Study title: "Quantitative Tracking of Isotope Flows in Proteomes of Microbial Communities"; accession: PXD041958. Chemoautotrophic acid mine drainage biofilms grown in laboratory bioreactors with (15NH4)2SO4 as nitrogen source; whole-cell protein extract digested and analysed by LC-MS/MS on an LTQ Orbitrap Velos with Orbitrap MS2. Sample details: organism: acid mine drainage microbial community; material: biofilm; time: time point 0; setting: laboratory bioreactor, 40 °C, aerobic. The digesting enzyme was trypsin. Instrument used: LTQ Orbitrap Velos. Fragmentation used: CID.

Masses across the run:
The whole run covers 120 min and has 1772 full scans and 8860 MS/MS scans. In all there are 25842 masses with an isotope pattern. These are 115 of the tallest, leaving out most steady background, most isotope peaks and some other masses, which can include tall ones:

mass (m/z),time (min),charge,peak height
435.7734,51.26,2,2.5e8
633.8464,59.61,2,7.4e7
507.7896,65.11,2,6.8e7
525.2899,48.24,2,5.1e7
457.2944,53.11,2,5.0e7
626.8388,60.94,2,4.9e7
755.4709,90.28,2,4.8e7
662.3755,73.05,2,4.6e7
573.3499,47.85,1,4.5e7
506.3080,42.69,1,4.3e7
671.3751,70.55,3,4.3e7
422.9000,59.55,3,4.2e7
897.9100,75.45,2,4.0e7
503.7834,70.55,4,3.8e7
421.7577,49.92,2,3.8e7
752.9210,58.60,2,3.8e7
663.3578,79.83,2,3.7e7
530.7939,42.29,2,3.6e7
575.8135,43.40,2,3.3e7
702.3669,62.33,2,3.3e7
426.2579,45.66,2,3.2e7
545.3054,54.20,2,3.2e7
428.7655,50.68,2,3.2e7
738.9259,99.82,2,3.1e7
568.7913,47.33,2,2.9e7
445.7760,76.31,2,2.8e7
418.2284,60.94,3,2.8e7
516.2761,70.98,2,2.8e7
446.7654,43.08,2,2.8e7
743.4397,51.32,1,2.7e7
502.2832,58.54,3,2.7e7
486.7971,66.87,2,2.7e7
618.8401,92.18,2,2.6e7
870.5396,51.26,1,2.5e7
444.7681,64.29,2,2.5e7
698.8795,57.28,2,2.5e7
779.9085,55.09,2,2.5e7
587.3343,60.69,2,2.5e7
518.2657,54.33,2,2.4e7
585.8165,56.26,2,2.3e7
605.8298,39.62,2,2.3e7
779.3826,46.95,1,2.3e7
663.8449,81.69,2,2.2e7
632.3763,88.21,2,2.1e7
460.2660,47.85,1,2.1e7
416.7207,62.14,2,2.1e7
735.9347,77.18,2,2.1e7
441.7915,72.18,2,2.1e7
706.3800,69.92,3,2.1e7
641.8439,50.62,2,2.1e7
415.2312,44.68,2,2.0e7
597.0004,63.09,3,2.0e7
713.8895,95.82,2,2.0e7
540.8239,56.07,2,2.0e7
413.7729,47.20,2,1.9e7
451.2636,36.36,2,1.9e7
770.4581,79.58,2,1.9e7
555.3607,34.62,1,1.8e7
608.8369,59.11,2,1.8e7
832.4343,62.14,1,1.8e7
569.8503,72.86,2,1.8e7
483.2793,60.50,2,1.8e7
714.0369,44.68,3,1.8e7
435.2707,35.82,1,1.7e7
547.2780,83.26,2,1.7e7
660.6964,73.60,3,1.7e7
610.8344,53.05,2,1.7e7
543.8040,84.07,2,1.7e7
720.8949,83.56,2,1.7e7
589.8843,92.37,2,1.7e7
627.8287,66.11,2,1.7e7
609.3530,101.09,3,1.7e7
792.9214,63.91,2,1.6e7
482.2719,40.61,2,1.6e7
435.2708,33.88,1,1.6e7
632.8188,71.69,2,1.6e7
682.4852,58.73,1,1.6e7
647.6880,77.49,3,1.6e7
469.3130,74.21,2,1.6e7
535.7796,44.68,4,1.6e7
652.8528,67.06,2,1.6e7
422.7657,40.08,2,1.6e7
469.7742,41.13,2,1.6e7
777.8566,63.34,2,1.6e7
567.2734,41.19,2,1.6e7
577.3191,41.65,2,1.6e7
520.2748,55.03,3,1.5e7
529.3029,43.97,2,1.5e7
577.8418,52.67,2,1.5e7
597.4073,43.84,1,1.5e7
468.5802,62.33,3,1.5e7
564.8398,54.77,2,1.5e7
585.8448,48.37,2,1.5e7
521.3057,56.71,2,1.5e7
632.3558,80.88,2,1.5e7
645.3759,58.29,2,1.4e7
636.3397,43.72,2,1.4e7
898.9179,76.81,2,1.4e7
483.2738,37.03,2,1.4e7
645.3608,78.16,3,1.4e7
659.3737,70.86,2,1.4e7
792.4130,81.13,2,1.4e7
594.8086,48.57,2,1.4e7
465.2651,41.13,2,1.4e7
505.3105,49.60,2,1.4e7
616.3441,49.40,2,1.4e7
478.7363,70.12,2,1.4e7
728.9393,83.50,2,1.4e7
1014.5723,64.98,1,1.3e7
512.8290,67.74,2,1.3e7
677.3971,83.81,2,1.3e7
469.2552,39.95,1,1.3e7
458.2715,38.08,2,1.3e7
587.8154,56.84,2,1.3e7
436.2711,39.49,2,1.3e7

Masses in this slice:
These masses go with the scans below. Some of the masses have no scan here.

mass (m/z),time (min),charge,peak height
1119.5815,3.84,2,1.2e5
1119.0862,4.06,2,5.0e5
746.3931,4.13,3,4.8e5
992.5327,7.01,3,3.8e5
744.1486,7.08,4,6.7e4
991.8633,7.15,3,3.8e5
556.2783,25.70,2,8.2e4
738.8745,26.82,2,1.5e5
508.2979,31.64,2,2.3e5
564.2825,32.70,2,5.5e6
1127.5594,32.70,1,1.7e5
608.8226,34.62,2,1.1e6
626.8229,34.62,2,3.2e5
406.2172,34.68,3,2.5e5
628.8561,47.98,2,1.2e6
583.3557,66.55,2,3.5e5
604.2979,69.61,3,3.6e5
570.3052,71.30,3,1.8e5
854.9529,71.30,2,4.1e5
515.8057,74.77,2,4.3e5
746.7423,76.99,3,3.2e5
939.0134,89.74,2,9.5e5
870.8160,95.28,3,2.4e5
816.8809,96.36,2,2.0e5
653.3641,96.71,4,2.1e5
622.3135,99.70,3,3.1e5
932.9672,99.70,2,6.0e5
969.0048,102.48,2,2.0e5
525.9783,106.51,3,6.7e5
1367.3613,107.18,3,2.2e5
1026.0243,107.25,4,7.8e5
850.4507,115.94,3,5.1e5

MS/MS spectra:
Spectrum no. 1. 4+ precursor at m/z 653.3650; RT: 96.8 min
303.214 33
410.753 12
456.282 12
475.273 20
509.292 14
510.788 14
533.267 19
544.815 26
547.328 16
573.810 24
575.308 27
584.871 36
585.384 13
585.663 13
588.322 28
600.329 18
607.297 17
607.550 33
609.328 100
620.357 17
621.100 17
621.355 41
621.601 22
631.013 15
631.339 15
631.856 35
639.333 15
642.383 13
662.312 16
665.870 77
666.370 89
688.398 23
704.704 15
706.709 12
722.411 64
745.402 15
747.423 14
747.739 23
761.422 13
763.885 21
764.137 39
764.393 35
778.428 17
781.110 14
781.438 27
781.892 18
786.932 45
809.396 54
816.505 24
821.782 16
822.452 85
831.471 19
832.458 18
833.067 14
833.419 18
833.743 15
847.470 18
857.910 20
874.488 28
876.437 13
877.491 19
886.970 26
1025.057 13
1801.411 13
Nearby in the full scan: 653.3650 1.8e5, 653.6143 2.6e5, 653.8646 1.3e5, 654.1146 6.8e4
Call: EIKKPELEAQ(deam)LIAESVASQLEKR
Confidence: very high, 99%
Assigned peaks:
* 303.21 = y2
* 831.47 = y7
* 509.29 = y9^2+
* 573.81 = y10^2+
* 609.33 = y11^2+
* 665.87 = y12^2+
* 722.41 = y13^2+
* 786.93 = y14^2+
* 822.45 = y15^2+
* 886.97 = y16^2+
* 704.70 = y19^3+
* 621.10 = y22^4+
* 778.43 = y14-NH3^2+
* 410.75 = b7-H2O^2+
* 475.27 = b8-H2O^2+
* 510.79 = b9-H2O^2+
* 575.31 = b10-H2O^2+
* 631.86 = b11-H2O^2+
* 688.40 = b12-H2O^2+
* 621.36 = y22^4+ 13C
* 621.60 = y22^4+ 13C2
* 666.37 = y12^2+ 13C

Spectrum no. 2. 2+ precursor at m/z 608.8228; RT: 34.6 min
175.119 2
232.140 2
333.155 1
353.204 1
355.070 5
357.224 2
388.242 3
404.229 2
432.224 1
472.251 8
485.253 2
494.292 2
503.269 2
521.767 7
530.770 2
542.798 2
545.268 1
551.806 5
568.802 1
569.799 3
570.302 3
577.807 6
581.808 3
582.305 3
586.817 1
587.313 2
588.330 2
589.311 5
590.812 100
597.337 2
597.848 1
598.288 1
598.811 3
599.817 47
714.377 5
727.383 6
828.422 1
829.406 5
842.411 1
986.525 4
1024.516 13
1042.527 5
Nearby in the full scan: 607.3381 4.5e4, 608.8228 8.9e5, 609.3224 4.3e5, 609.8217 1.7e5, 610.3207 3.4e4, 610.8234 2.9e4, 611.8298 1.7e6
Call: TVRDLEDGRR
Confidence: very high, 99%
Assigned peaks:
* 175.12 = y1
* 388.24 = y3
* 503.27 = y4
* 357.22 = b3
* 472.25 = b4
* 714.38 = b6
* 829.41 = b7
* 1042.53 = b9
* 521.77 = b9^2+
* 485.25 = y4-H2O
* 727.38 = y6-H2O
* 842.41 = y7-H2O
* 1024.52 = b9-H2O
* 599.82 = parent-H2O^2+

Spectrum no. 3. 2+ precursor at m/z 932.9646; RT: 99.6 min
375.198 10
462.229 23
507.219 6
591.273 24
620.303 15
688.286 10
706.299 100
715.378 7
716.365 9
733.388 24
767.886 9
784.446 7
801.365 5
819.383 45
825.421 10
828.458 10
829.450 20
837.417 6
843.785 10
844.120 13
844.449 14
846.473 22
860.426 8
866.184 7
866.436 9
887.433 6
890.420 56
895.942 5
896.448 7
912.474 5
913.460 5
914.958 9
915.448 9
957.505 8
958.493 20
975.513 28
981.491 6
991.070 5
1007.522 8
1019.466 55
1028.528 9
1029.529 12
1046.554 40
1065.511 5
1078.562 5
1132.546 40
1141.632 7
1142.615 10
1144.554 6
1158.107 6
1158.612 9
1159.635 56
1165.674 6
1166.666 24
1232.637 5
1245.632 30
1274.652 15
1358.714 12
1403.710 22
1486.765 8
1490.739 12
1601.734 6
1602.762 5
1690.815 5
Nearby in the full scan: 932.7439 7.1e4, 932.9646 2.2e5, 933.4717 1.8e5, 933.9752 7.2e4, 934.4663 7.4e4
Call: NTYQILLEALDESEAR
Confidence: very high, 99%
Assigned peaks:
* 375.20 = y3
* 462.23 = y4
* 591.27 = y5
* 706.30 = y6
* 819.38 = y7
* 890.42 = y8
* 1019.47 = y9
* 1132.55 = y10
* 1245.63 = y11
* 1358.71 = y12
* 1486.77 = y13
* 825.42 = y14^2+
* 507.22 = b4
* 620.30 = b5
* 733.39 = b6
* 846.47 = b7
* 975.51 = b8
* 1046.55 = b9
* 1159.64 = b10
* 1274.65 = b11
* 1403.71 = b12
* 1490.74 = b13
* 1690.82 = b15
* 688.29 = y6-H2O
* 715.38 = b6-H2O
* 716.37 = b6-NH3
* 828.46 = b7-H2O
* 829.45 = b7-NH3
* 957.51 = b8-H2O
* 958.49 = b8-NH3
* 1029.53 = b9-NH3
* 1141.63 = b10-H2O
* 1142.62 = b10-NH3
* 1602.76 = b14-NH3

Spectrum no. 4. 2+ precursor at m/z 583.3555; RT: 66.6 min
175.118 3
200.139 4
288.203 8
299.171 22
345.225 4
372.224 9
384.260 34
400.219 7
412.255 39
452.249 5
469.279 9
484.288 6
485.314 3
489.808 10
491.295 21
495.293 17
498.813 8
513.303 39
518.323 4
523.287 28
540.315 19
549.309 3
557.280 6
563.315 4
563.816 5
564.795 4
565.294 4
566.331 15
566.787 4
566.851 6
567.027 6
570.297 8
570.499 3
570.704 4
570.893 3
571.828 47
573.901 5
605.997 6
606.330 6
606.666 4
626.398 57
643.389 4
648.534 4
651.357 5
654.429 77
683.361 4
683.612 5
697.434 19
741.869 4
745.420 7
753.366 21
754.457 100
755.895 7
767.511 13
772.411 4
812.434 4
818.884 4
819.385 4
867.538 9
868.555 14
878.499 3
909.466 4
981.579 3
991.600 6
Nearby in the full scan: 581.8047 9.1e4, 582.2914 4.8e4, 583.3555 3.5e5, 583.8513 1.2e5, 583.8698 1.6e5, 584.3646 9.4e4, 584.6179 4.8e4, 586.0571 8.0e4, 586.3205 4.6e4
Call: LANIGAPQLIR
Confidence: very high, 99%
Assigned peaks:
* 175.12 = y1
* 288.20 = y2
* 626.40 = y5
* 697.43 = y6
* 754.46 = y7
* 867.54 = y8
* 981.58 = y9
* 491.30 = y9^2+
* 299.17 = b3
* 412.26 = b4
* 469.28 = b5
* 540.32 = b6
* 878.50 = b9
* 991.60 = b10
* 384.26 = y3-NH3
* 452.25 = b5-NH3
* 523.29 = b6-NH3

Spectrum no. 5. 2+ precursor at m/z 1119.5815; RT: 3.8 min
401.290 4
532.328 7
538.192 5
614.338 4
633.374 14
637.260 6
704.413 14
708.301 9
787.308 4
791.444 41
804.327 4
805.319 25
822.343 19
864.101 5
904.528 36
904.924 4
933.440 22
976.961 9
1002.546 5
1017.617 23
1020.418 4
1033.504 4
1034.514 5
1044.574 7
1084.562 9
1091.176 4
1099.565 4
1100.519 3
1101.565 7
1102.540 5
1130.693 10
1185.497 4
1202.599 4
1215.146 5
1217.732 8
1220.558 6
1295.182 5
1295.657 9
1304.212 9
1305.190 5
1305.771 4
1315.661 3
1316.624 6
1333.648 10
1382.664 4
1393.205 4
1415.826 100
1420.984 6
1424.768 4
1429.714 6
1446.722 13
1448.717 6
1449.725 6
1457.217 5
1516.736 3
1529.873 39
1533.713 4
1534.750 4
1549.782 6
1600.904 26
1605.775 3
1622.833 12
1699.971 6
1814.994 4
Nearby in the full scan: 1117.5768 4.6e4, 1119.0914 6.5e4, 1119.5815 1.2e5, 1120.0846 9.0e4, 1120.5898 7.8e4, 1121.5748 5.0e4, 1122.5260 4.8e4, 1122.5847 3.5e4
Call: YAGMDVANPTSLILSATMLLR at M+1
Confidence: high, 90%
Assigned peaks:
* 401.29 = y3
* 532.33 = y4
* 633.37 = y5
* 704.41 = y6
* 791.44 = y7
* 904.53 = y8
* 1017.62 = y9
* 1130.69 = y10
* 1217.73 = y11
* 1415.83 = y13
* 1529.87 = y14
* 1600.90 = y15
* 1699.97 = y16
* 1814.99 = y17
* 538.19 = b5
* 637.26 = b6
* 708.30 = b7
* 822.34 = b8
* 1220.56 = b12
* 1333.65 = b13
* 1446.72 = b14
* 804.33 = b8-H2O
* 805.32 = b8-NH3
* 1316.62 = b13-NH3
* 1429.71 = b14-NH3
* 1516.74 = b15-NH3

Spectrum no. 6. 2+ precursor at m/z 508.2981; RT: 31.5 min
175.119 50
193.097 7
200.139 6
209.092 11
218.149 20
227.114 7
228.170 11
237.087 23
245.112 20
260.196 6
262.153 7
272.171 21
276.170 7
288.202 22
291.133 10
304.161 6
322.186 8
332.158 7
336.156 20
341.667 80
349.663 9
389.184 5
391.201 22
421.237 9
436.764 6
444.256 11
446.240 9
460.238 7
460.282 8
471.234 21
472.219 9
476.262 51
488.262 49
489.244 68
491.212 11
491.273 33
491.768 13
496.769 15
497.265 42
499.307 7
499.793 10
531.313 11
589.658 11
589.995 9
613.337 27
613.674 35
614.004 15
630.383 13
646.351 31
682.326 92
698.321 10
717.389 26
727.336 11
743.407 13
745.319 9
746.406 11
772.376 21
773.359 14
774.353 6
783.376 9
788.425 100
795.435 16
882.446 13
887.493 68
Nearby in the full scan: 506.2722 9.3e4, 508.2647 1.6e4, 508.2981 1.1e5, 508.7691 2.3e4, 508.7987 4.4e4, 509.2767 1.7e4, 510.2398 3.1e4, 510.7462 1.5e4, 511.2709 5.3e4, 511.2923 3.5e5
Call: KVAAGETIAR
Confidence: very high, 99%
Assigned peaks:
* 175.12 = y1
* 460.28 = y4
* 646.35 = y6
* 717.39 = y7
* 788.43 = y8
* 887.49 = y9
* 228.17 = b2

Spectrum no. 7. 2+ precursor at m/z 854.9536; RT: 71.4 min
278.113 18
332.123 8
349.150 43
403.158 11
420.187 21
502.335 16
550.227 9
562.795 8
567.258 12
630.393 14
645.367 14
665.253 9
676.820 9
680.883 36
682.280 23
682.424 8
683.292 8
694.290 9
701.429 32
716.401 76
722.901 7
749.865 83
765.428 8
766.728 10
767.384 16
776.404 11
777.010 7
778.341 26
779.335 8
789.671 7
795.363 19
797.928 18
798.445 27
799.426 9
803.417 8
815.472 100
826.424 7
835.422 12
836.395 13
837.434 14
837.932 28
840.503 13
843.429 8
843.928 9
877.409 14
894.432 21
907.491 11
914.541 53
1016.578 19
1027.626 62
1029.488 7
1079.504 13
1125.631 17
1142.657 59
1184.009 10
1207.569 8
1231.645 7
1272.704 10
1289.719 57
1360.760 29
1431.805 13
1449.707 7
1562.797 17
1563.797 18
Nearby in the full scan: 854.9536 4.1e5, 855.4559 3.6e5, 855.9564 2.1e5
Call: NYAAFDLVNAQNKLK
Confidence: very high, 99%
Assigned peaks:
* 502.34 = y4
* 630.39 = y5
* 701.43 = y6
* 815.47 = y7
* 914.54 = y8
* 1027.63 = y9
* 1142.66 = y10
* 1289.72 = y11
* 645.37 = y11^2+
* 1360.76 = y12
* 680.88 = y12^2+
* 1431.81 = y13
* 716.40 = y13^2+
* 797.93 = y14^2+
* 278.11 = b2
* 349.15 = b3
* 420.19 = b4
* 567.26 = b5
* 682.28 = b6
* 795.36 = b7
* 894.43 = b8
* 1079.50 = b10
* 1207.57 = b11
* 1449.71 = b13
* 1562.80 = b14
* 798.45 = y7-NH3
* 1125.63 = y10-NH3
* 1272.70 = y11-NH3
* 332.12 = b3-NH3
* 403.16 = b4-NH3
* 550.23 = b5-NH3
* 665.25 = b6-NH3
* 778.34 = b7-NH3
* 877.41 = b8-NH3
* 1563.80 = b14 13C

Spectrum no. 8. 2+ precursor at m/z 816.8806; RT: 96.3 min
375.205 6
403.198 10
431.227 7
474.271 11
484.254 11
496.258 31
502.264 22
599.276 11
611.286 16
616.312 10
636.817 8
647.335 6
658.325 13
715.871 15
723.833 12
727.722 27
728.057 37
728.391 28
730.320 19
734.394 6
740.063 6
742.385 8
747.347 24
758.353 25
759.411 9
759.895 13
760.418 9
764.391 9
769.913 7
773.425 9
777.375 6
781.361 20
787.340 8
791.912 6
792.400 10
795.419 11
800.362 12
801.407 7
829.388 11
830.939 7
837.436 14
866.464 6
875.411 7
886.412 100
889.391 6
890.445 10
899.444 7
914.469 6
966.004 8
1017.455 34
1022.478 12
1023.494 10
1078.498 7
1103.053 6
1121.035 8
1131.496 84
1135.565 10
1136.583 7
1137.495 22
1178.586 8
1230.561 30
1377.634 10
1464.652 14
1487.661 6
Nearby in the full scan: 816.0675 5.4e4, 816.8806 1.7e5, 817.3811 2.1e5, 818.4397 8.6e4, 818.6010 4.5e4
Call: APSFVNMGAFDFMAK
Confidence: very high, 99%
Assigned peaks:
* 496.26 = y4
* 611.29 = y5
* 758.35 = y6
* 829.39 = y7
* 886.41 = y8
* 1017.46 = y9
* 1131.50 = y10
* 1230.56 = y11
* 1377.63 = y12
* 1464.65 = y13
* 781.36 = y14^2+
* 403.20 = b4
* 502.26 = b5
* 616.31 = b6
* 747.35 = b7
* 875.41 = b9
* 1022.48 = b10
* 1137.50 = b11
* 723.83 = y13-H2O^2+
* 484.25 = b5-H2O
* 599.28 = b6-NH3
* 730.32 = b7-NH3
* 787.34 = b8-NH3
* 375.21 = a4
* 474.27 = a5
* 431.23 = PSFV internal

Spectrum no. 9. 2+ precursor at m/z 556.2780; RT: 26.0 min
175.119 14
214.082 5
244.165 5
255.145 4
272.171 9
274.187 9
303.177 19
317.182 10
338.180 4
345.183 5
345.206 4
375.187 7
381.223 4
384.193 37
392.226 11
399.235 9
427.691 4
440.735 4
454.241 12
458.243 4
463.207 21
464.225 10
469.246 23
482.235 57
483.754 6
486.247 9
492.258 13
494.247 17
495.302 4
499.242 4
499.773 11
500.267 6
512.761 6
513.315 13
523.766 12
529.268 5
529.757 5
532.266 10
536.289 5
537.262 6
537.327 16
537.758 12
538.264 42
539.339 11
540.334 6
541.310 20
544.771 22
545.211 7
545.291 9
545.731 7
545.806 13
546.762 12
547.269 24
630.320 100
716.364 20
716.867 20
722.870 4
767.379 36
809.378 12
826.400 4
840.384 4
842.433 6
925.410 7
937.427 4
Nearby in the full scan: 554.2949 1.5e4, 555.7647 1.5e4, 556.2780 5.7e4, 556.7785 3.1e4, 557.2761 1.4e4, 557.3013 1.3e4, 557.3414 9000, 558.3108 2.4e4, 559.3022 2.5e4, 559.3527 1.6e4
Call: SSGIHPTQ(deam)QR
Confidence: high, 95%
Assigned peaks:
* 175.12 = y1
* 303.18 = y2
* 630.32 = y5
* 767.38 = y6
* 384.19 = y6^2+
* 440.74 = y7^2+
* 469.25 = y8^2+
* 512.76 = y9^2+
* 482.24 = b5
* 809.38 = b8
* 375.19 = y6-H2O^2+
* 214.08 = b3-H2O
* 464.23 = b5-H2O
* 454.24 = a5
* 547.27 = parent-H2O^2+

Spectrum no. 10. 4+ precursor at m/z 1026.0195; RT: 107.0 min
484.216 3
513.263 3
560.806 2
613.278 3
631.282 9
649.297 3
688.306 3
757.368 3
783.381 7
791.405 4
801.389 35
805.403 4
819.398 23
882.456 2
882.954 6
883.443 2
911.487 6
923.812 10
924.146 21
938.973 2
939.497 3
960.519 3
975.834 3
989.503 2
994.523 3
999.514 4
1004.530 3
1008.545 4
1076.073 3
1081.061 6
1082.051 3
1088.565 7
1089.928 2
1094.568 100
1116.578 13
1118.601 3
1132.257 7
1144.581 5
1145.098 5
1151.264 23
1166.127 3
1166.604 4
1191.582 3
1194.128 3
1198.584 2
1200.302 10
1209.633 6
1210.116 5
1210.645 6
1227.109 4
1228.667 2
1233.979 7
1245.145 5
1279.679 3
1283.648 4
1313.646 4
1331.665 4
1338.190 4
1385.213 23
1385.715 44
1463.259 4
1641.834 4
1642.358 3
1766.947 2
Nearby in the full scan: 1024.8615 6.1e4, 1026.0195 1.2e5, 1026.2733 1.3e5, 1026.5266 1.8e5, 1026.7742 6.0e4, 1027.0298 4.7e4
Call: unknown

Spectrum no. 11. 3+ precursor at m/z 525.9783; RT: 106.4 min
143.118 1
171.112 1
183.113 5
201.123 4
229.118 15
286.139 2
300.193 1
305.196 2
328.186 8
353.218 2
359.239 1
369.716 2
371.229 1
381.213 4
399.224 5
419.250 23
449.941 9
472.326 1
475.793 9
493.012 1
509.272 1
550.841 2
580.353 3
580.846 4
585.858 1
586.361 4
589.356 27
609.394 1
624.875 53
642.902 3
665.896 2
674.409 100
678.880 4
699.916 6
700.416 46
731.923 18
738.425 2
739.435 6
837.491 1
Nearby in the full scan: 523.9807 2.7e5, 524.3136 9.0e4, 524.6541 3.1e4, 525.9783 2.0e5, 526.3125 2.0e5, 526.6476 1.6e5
Call: LDVAQVLVEHLLAR
Confidence: very high, 99%
Assigned peaks:
* 359.24 = y3
* 472.33 = y4
* 305.20 = y5^2+
* 738.43 = y6
* 369.72 = y6^2+
* 837.49 = y7
* 419.25 = y7^2+
* 475.79 = y8^2+
* 589.36 = y10^2+
* 624.88 = y11^2+
* 674.41 = y12^2+
* 449.94 = y12^3+
* 731.92 = y13^2+
* 229.12 = b2
* 328.19 = b3
* 399.22 = b4
* 739.44 = b7
* 665.90 = b12^2+
* 580.35 = y10-H2O^2+
* 580.85 = y10-NH3^2+
* 381.21 = b4-H2O
* 509.27 = b5-H2O
* 201.12 = a2
* 300.19 = a3
* 371.23 = a4
* 143.12 = VA-CO internal
* 171.11 = VA internal
* 286.14 = DVA internal

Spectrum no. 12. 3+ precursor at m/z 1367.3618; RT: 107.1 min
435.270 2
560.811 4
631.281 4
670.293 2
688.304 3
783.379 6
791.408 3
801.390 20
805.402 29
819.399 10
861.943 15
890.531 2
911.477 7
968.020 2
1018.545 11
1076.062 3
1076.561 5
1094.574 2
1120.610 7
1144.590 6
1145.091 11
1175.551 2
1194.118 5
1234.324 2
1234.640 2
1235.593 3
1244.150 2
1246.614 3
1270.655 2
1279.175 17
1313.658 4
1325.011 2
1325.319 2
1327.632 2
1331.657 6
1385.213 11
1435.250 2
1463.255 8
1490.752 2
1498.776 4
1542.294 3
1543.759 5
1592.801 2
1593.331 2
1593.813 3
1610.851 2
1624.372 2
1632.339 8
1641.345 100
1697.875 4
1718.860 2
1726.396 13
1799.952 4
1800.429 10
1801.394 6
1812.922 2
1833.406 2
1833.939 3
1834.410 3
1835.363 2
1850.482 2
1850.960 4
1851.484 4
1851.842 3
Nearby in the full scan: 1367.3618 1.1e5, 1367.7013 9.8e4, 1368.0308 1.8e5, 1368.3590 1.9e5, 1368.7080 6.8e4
Call: AGSGGATFGIPTSAGVPDAVVHDTIVLPYNDTEALRDLFR
Confidence: very high, 99%
Assigned peaks:
* 435.27 = y3
* 890.53 = y7
* 1120.61 = y9
* 560.81 = y9^2+
* 805.40 = y13^2+
* 861.94 = y14^2+
* 911.48 = y15^2+
* 968.02 = y16^2+
* 1018.55 = y17^2+
* 1076.06 = y18^2+
* 1144.59 = y19^2+
* 1194.12 = y20^2+
* 1279.18 = y22^2+
* 1385.21 = y24^2+
* 1463.26 = y26^2+
* 1498.78 = y27^2+
* 1542.29 = y28^2+
* 1592.80 = y29^2+
* 1641.35 = y30^2+
* 1726.40 = y32^2+
* 1799.95 = y33^2+
* 819.40 = b10
* 1331.66 = b16
* 1812.92 = b21
* 1490.75 = b31^2+
* 1833.41 = b37^2+
* 1234.64 = y21-H2O^2+
* 1270.66 = y22-NH3^2+
* 1632.34 = y30-H2O^2+
* 631.28 = b8-H2O
* 688.30 = b9-H2O
* 801.39 = b10-H2O
* 1313.66 = b16-H2O
* 791.41 = a10
* 1076.56 = y18^2+ 13C
* 1145.09 = y19^2+ 13C

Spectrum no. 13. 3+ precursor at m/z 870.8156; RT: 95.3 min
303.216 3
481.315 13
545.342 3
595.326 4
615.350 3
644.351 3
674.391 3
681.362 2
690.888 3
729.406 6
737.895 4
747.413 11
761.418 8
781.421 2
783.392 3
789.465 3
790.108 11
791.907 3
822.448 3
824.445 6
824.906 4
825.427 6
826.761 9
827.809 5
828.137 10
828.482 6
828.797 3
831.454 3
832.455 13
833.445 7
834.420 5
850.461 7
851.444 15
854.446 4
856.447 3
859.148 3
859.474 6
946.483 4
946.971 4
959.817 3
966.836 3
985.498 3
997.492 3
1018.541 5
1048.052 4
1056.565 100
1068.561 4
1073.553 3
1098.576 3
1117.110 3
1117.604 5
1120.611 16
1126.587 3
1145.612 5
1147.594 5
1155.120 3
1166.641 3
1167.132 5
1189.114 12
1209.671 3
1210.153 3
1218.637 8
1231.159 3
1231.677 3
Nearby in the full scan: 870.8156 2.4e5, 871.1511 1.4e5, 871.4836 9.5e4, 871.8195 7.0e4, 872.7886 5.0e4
Call: EIKKPELEAQLIAESVASQ(deam)LEKR
Confidence: very high, 98%
Assigned peaks:
* 303.22 = y2
* 545.34 = y4
* 674.39 = y5
* 761.42 = y6
* 832.46 = y7
* 1018.54 = y9
* 1147.59 = y10
* 1218.64 = y11
* 822.45 = y15^2+
* 1056.57 = y19^2+
* 1120.61 = y20^2+
* 747.41 = y20^3+
* 790.11 = y21^3+
* 827.81 = y22^3+
* 1166.64 = b10
* 1048.05 = y19-NH3^2+
* 481.32 = b4-H2O
* 831.45 = b15-H2O^2+
* 1145.61 = b21-H2O^2+
* 1209.67 = b22-H2O^2+
* 1210.15 = b22-NH3^2+
* 828.14 = y22^3+ 13C

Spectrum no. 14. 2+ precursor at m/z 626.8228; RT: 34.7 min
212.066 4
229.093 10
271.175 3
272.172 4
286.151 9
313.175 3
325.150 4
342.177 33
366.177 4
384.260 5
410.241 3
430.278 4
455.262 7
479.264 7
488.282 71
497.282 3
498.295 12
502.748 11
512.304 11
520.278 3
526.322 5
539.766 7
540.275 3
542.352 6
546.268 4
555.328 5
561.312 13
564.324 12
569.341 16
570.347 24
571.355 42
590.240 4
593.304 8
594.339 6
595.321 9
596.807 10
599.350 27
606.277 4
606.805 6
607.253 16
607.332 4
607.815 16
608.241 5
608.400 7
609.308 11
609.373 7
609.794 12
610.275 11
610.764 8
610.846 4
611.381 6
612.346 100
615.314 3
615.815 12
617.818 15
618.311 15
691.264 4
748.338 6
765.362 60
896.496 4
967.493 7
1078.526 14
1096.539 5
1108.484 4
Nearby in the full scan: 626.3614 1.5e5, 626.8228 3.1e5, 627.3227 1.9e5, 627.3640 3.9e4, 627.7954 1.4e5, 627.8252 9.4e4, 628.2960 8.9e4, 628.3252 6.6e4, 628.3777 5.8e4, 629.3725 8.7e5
Call: REIGHGN(deam)LAER
Confidence: very high, 99%
Assigned peaks:
* 488.28 = y4
* 967.49 = y9
* 1096.54 = y10
* 286.15 = b2
* 765.36 = b7
* 1078.53 = b10
* 539.77 = b10^2+
* 748.34 = b7-NH3
* 617.82 = parent-H2O^2+
* 618.31 = parent-NH3^2+

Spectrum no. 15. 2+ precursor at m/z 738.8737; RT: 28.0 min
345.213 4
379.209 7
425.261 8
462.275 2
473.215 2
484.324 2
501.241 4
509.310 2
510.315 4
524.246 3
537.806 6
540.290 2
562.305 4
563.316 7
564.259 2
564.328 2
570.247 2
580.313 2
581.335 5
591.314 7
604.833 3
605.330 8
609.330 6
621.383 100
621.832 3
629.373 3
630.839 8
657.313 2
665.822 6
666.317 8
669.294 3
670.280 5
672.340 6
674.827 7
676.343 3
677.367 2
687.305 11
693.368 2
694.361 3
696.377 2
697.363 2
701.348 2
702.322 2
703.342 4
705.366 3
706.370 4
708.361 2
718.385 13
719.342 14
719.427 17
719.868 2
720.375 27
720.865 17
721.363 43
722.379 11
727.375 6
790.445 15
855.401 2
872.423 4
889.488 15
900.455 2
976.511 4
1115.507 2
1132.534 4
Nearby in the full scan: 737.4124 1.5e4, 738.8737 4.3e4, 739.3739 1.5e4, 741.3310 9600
Call: QRTDADGKPYPTK
Confidence: moderate, 75%
Assigned peaks:
* 345.21 = y3
* 605.33 = y5
* 790.45 = y7
* 976.51 = y9
* 501.24 = b4
* 687.31 = b6
* 872.42 = b8
* 1132.53 = b10
* 665.82 = b12^2+
* 669.29 = b6-H2O
* 670.28 = b6-NH3
* 855.40 = b8-NH3
* 1115.51 = b10-NH3
* 657.31 = b12-NH3^2+

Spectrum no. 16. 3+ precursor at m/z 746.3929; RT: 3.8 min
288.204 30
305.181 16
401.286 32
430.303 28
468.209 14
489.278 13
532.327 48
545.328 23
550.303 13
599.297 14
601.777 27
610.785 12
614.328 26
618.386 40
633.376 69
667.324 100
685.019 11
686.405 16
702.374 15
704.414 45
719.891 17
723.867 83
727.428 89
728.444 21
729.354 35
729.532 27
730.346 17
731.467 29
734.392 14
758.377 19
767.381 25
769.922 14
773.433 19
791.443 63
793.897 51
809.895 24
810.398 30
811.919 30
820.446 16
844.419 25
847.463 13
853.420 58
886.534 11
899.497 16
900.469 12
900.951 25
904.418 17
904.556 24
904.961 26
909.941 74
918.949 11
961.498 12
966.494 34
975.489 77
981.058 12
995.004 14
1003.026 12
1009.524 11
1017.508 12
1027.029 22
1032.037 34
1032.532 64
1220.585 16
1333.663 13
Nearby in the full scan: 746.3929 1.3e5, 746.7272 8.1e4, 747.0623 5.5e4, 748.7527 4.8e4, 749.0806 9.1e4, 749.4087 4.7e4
Call: YAGMDVANPTSLILSATMLLR
Confidence: high, 90%
Assigned peaks:
* 288.20 = y2
* 401.29 = y3
* 532.33 = y4
* 633.38 = y5
* 704.41 = y6
* 791.44 = y7
* 1220.59 = b12
* 1333.66 = b13
* 686.41 = y6-H2O
* 773.43 = y7-H2O
* 886.53 = y8-H2O
* 899.50 = y17-NH3^2+

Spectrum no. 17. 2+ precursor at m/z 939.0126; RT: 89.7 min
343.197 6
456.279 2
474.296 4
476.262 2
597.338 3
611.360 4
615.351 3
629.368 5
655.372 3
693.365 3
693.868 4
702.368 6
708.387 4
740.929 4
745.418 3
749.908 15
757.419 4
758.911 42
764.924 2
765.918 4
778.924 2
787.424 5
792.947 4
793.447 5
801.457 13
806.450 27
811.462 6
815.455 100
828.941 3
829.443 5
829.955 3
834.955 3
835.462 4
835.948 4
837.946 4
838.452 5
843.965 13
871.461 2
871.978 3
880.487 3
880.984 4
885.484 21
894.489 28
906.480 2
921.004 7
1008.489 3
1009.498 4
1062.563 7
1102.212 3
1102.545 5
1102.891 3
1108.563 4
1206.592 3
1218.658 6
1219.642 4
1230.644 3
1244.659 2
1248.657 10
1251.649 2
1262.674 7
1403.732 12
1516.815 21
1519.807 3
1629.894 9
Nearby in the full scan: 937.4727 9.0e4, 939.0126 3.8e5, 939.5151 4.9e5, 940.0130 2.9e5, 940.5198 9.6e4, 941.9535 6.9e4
Call: LTMIGLPNPEHTVLIGTA
Confidence: high, 90%
Assigned peaks:
* 474.30 = y5
* 811.46 = y8
* 1248.66 = y12
* 629.37 = b6
* 1403.73 = b13
* 702.37 = b13^2+
* 1516.82 = b14
* 758.91 = b14^2+
* 1629.89 = b15
* 815.46 = b15^2+
* 843.97 = b16^2+
* 894.49 = b17^2+
* 343.20 = y4-H2O
* 456.28 = y5-H2O
* 1230.64 = y12-H2O
* 757.42 = y15-H2O^2+
* 611.36 = b6-H2O
* 693.37 = b13-H2O^2+
* 749.91 = b14-H2O^2+
* 806.45 = b15-H2O^2+
* 834.96 = b16-H2O^2+
* 885.48 = b17-H2O^2+
* 693.87 = b13-H2O^2+ 13C
* 835.46 = b16-H2O^2+ 13C

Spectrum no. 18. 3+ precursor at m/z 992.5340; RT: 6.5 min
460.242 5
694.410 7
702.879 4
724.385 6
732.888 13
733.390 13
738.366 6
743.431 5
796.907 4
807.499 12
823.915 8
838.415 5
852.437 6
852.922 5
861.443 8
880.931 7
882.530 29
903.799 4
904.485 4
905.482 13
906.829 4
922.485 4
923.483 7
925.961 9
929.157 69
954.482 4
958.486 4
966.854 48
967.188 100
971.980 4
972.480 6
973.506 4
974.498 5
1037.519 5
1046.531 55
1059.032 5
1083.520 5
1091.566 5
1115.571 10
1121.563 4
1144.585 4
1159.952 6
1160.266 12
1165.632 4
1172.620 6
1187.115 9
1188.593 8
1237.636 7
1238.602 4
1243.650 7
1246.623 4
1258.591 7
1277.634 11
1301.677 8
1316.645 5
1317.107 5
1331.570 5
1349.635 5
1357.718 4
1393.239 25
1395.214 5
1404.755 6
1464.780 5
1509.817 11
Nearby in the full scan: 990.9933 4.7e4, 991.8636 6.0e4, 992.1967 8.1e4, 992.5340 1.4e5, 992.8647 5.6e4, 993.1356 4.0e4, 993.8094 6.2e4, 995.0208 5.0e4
Call: TMAPLVNGVHIMTVGAEEQIPAILDLALG at M+2
Confidence: high, 90%
Assigned peaks:
* 882.53 = y9
* 1509.82 = y15
* 1464.78 = b14
* 732.89 = b14^2+
* 861.44 = b17^2+
* 925.96 = b18^2+
* 1046.53 = b20^2+
* 1187.12 = b23^2+
* 1243.65 = b24^2+
* 1357.72 = b26^2+
* 1393.24 = b27^2+
* 1172.62 = y23-NH3^2+
* 724.39 = b14-NH3^2+
* 852.44 = b17-H2O^2+
* 852.92 = b17-NH3^2+
* 1037.52 = b20-H2O^2+
* 1121.56 = b22-H2O^2+
* 733.39 = b14^2+ 13C

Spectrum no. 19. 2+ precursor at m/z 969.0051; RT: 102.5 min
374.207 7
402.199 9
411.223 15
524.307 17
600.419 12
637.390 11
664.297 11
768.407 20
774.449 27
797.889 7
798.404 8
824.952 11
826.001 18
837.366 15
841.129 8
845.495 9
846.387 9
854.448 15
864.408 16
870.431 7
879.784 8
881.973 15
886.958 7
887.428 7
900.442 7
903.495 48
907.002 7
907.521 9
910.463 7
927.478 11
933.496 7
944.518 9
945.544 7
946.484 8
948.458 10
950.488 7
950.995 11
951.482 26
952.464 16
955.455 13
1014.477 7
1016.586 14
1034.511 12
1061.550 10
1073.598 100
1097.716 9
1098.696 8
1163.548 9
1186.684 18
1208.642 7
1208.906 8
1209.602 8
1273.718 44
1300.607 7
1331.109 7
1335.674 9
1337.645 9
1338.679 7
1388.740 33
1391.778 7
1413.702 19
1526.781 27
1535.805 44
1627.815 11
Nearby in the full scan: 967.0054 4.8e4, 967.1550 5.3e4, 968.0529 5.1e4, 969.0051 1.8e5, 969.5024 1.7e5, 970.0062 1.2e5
Call: SSNIFDSLGIEHLLTYK
Confidence: very high, 99%
Assigned peaks:
* 411.22 = y3
* 524.31 = y4
* 637.39 = y5
* 774.45 = y6
* 903.50 = y7
* 1016.59 = y8
* 1073.60 = y9
* 1186.68 = y10
* 1273.72 = y11
* 1388.74 = y12
* 1535.81 = y13
* 768.41 = y13^2+
* 824.95 = y14^2+
* 881.97 = y15^2+
* 402.20 = b4
* 664.30 = b6
* 864.41 = b8
* 1034.51 = b10
* 1163.55 = b11
* 1300.61 = b12
* 1413.70 = b13
* 1526.78 = b14
* 1627.82 = b15
* 846.39 = b8-H2O
* 886.96 = b16-H2O^2+
* 887.43 = b16-NH3^2+

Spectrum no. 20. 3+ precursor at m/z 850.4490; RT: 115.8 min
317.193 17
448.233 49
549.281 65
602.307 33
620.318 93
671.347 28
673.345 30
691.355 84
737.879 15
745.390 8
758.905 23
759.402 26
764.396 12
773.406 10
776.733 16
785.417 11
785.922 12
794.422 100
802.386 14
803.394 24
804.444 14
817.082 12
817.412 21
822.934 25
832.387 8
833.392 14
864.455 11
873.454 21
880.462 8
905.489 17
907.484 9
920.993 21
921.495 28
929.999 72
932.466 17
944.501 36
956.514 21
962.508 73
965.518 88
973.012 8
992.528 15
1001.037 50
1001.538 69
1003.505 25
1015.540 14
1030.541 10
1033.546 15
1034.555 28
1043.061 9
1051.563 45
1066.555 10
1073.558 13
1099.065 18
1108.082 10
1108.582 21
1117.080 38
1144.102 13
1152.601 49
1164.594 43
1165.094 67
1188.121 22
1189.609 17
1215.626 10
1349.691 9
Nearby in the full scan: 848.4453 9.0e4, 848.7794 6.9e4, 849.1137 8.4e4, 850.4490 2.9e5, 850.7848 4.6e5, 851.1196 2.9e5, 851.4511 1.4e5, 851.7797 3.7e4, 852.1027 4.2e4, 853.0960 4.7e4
Call: SVKNDYDLIVAGAGLAGTLAATMAAR
Confidence: high, 90%
Assigned peaks:
* 317.19 = y3
* 448.23 = y4
* 549.28 = y5
* 620.32 = y6
* 691.36 = y7
* 804.44 = y8
* 905.49 = y9
* 962.51 = y10
* 1033.55 = y11
* 758.91 = b15^2+
* 794.42 = b16^2+
* 822.93 = b17^2+
* 873.45 = b18^2+
* 930.00 = b19^2+
* 965.52 = b20^2+
* 1001.04 = b21^2+
* 1051.56 = b22^2+
* 1117.08 = b23^2+
* 1152.60 = b24^2+
* 1188.12 = b25^2+
* 602.31 = y6-H2O
* 673.35 = y7-H2O
* 944.50 = y10-H2O
* 1015.54 = y11-H2O
* 785.42 = b16-H2O^2+
* 864.46 = b18-H2O^2+
* 920.99 = b19-H2O^2+
* 921.50 = b19-NH3^2+
* 956.51 = b20-H2O^2+
* 992.53 = b21-NH3^2+
* 1108.08 = b23-H2O^2+
* 759.40 = b15^2+ 13C
* 785.92 = b16-H2O^2+ 13C
* 1001.54 = b21^2+ 13C
* 1108.58 = b23-H2O^2+ 13C

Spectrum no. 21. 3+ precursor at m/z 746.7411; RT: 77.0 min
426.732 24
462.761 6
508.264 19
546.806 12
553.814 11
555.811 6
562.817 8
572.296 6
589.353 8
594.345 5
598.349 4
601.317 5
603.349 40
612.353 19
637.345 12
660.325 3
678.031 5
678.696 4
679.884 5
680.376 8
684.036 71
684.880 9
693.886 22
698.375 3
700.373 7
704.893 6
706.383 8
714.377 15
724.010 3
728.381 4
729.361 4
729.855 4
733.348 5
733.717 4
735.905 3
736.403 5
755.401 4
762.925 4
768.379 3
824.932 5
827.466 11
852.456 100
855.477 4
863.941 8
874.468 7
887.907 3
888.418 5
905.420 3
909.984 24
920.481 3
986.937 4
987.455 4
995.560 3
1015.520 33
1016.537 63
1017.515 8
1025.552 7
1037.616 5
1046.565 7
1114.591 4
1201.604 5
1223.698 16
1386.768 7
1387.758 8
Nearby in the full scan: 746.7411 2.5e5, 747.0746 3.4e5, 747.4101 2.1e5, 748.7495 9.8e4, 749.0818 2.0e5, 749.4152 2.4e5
Call: ERVLTDLPLSVYPGVESVHK
Confidence: very high, 99%
Assigned peaks:
* 755.40 = y7
* 852.46 = y8
* 426.73 = y8^2+
* 1015.52 = y9
* 508.26 = y9^2+
* 1114.59 = y10
* 601.32 = y11^2+
* 706.38 = y13^2+
* 762.93 = y14^2+
* 714.38 = b6
* 827.47 = b7
* 462.76 = b8^2+
* 562.82 = b10^2+
* 1223.70 = b11
* 612.35 = b11^2+
* 1386.77 = b12
* 693.89 = b12^2+
* 1046.57 = b19^2+
* 680.38 = y6-H2O
* 553.81 = b10-H2O^2+
* 603.35 = b11-H2O^2+
* 684.88 = b12-H2O^2+

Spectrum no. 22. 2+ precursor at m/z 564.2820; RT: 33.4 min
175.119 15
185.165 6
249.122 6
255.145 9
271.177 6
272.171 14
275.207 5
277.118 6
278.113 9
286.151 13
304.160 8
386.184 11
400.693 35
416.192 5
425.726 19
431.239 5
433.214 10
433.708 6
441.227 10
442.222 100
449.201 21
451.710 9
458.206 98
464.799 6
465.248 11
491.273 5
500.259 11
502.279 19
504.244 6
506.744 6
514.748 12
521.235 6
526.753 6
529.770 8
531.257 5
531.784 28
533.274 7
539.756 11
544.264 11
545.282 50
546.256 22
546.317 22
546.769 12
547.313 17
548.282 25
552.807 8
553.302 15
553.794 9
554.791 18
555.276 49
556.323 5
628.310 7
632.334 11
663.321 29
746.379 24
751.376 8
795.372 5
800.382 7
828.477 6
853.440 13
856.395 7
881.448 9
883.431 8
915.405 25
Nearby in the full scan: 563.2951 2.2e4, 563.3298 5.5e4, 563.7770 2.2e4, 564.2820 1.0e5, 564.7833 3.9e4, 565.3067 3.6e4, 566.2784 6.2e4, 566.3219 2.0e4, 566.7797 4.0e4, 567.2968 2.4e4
Call: VIDHYNNPR
Confidence: very high, 99%
Assigned peaks:
* 175.12 = y1
* 272.17 = y2
* 500.26 = y4
* 663.32 = y5
* 800.38 = y6
* 400.69 = y6^2+
* 915.41 = y7
* 458.21 = y7^2+
* 514.75 = y8^2+
* 465.25 = b4
* 628.31 = b5
* 856.40 = b7
* 255.15 = y2-NH3
* 449.20 = y7-H2O^2+
* 185.17 = a2
* 555.28 = parent-H2O^2+

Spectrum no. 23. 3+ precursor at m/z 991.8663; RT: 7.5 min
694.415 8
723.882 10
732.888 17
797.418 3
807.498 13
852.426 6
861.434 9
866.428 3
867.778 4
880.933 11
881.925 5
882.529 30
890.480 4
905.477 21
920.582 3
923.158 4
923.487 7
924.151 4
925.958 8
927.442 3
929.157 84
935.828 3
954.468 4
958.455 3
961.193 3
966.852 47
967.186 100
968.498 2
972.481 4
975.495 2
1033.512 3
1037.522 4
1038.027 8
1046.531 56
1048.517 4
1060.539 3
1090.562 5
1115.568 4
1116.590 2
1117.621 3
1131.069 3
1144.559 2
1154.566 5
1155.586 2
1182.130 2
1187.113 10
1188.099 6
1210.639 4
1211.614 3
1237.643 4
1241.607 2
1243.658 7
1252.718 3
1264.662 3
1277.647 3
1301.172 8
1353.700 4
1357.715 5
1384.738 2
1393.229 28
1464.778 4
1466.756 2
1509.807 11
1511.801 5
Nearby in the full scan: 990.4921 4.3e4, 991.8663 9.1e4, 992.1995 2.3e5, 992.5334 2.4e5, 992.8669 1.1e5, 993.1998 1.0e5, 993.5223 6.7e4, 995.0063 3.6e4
Call: TMAPLVNGVHIMTVGAEEQIPAILDLALG
Confidence: high, 90%
Assigned peaks:
* 882.53 = y9
* 1252.72 = y12
* 1509.81 = y15
* 1264.66 = b12
* 1464.78 = b14
* 732.89 = b14^2+
* 861.43 = b17^2+
* 925.96 = b18^2+
* 1046.53 = b20^2+
* 1187.11 = b23^2+
* 1243.66 = b24^2+
* 1301.17 = b25^2+
* 1357.72 = b26^2+
* 1393.23 = b27^2+
* 1116.59 = b11-NH3
* 723.88 = b14-H2O^2+
* 852.43 = b17-H2O^2+
* 1037.52 = b20-H2O^2+
* 1038.03 = b20-NH3^2+

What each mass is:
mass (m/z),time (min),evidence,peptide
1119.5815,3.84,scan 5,YAGMDVANPTSLILSATMLLR at M+1
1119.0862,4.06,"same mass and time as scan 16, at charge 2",YAGMDVANPTSLILSATMLLR
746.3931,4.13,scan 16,YAGMDVANPTSLILSATMLLR
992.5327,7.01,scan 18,TMAPLVNGVHIMTVGAEEQIPAILDLALG at M+2
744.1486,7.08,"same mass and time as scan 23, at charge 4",TMAPLVNGVHIMTVGAEEQIPAILDLALG
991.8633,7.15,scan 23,TMAPLVNGVHIMTVGAEEQIPAILDLALG
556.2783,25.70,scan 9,SSGIHPTQ(deam)QR
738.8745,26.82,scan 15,QRTDADGKPYPTK (uncertain)
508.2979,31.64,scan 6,KVAAGETIAR
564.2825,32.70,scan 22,VIDHYNNPR
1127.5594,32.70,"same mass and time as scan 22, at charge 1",VIDHYNNPR
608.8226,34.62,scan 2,TVRDLEDGRR
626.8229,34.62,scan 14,REIGHGN(deam)LAER
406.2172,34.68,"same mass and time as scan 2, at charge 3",TVRDLEDGRR
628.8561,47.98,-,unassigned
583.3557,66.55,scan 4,LANIGAPQLIR
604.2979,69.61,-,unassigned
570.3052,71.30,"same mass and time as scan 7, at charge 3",NYAAFDLVNAQNKLK
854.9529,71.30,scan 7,NYAAFDLVNAQNKLK
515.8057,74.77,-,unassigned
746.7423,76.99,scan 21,ERVLTDLPLSVYPGVESVHK
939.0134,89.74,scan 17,LTMIGLPNPEHTVLIGTA
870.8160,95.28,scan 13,EIKKPELEAQLIAESVASQ(deam)LEKR
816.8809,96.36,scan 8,APSFVNMGAFDFMAK
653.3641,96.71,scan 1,EIKKPELEAQ(deam)LIAESVASQLEKR
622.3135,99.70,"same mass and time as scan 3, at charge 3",NTYQILLEALDESEAR
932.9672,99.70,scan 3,NTYQILLEALDESEAR
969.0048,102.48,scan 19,SSNIFDSLGIEHLLTYK
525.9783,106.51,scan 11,LDVAQVLVEHLLAR
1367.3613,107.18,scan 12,AGSGGATFGIPTSAGVPDAVVHDTIVLPYNDTEALRDLFR
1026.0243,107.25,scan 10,unassigned
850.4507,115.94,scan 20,SVKNDYDLIVAGAGLAGTLAATMAAR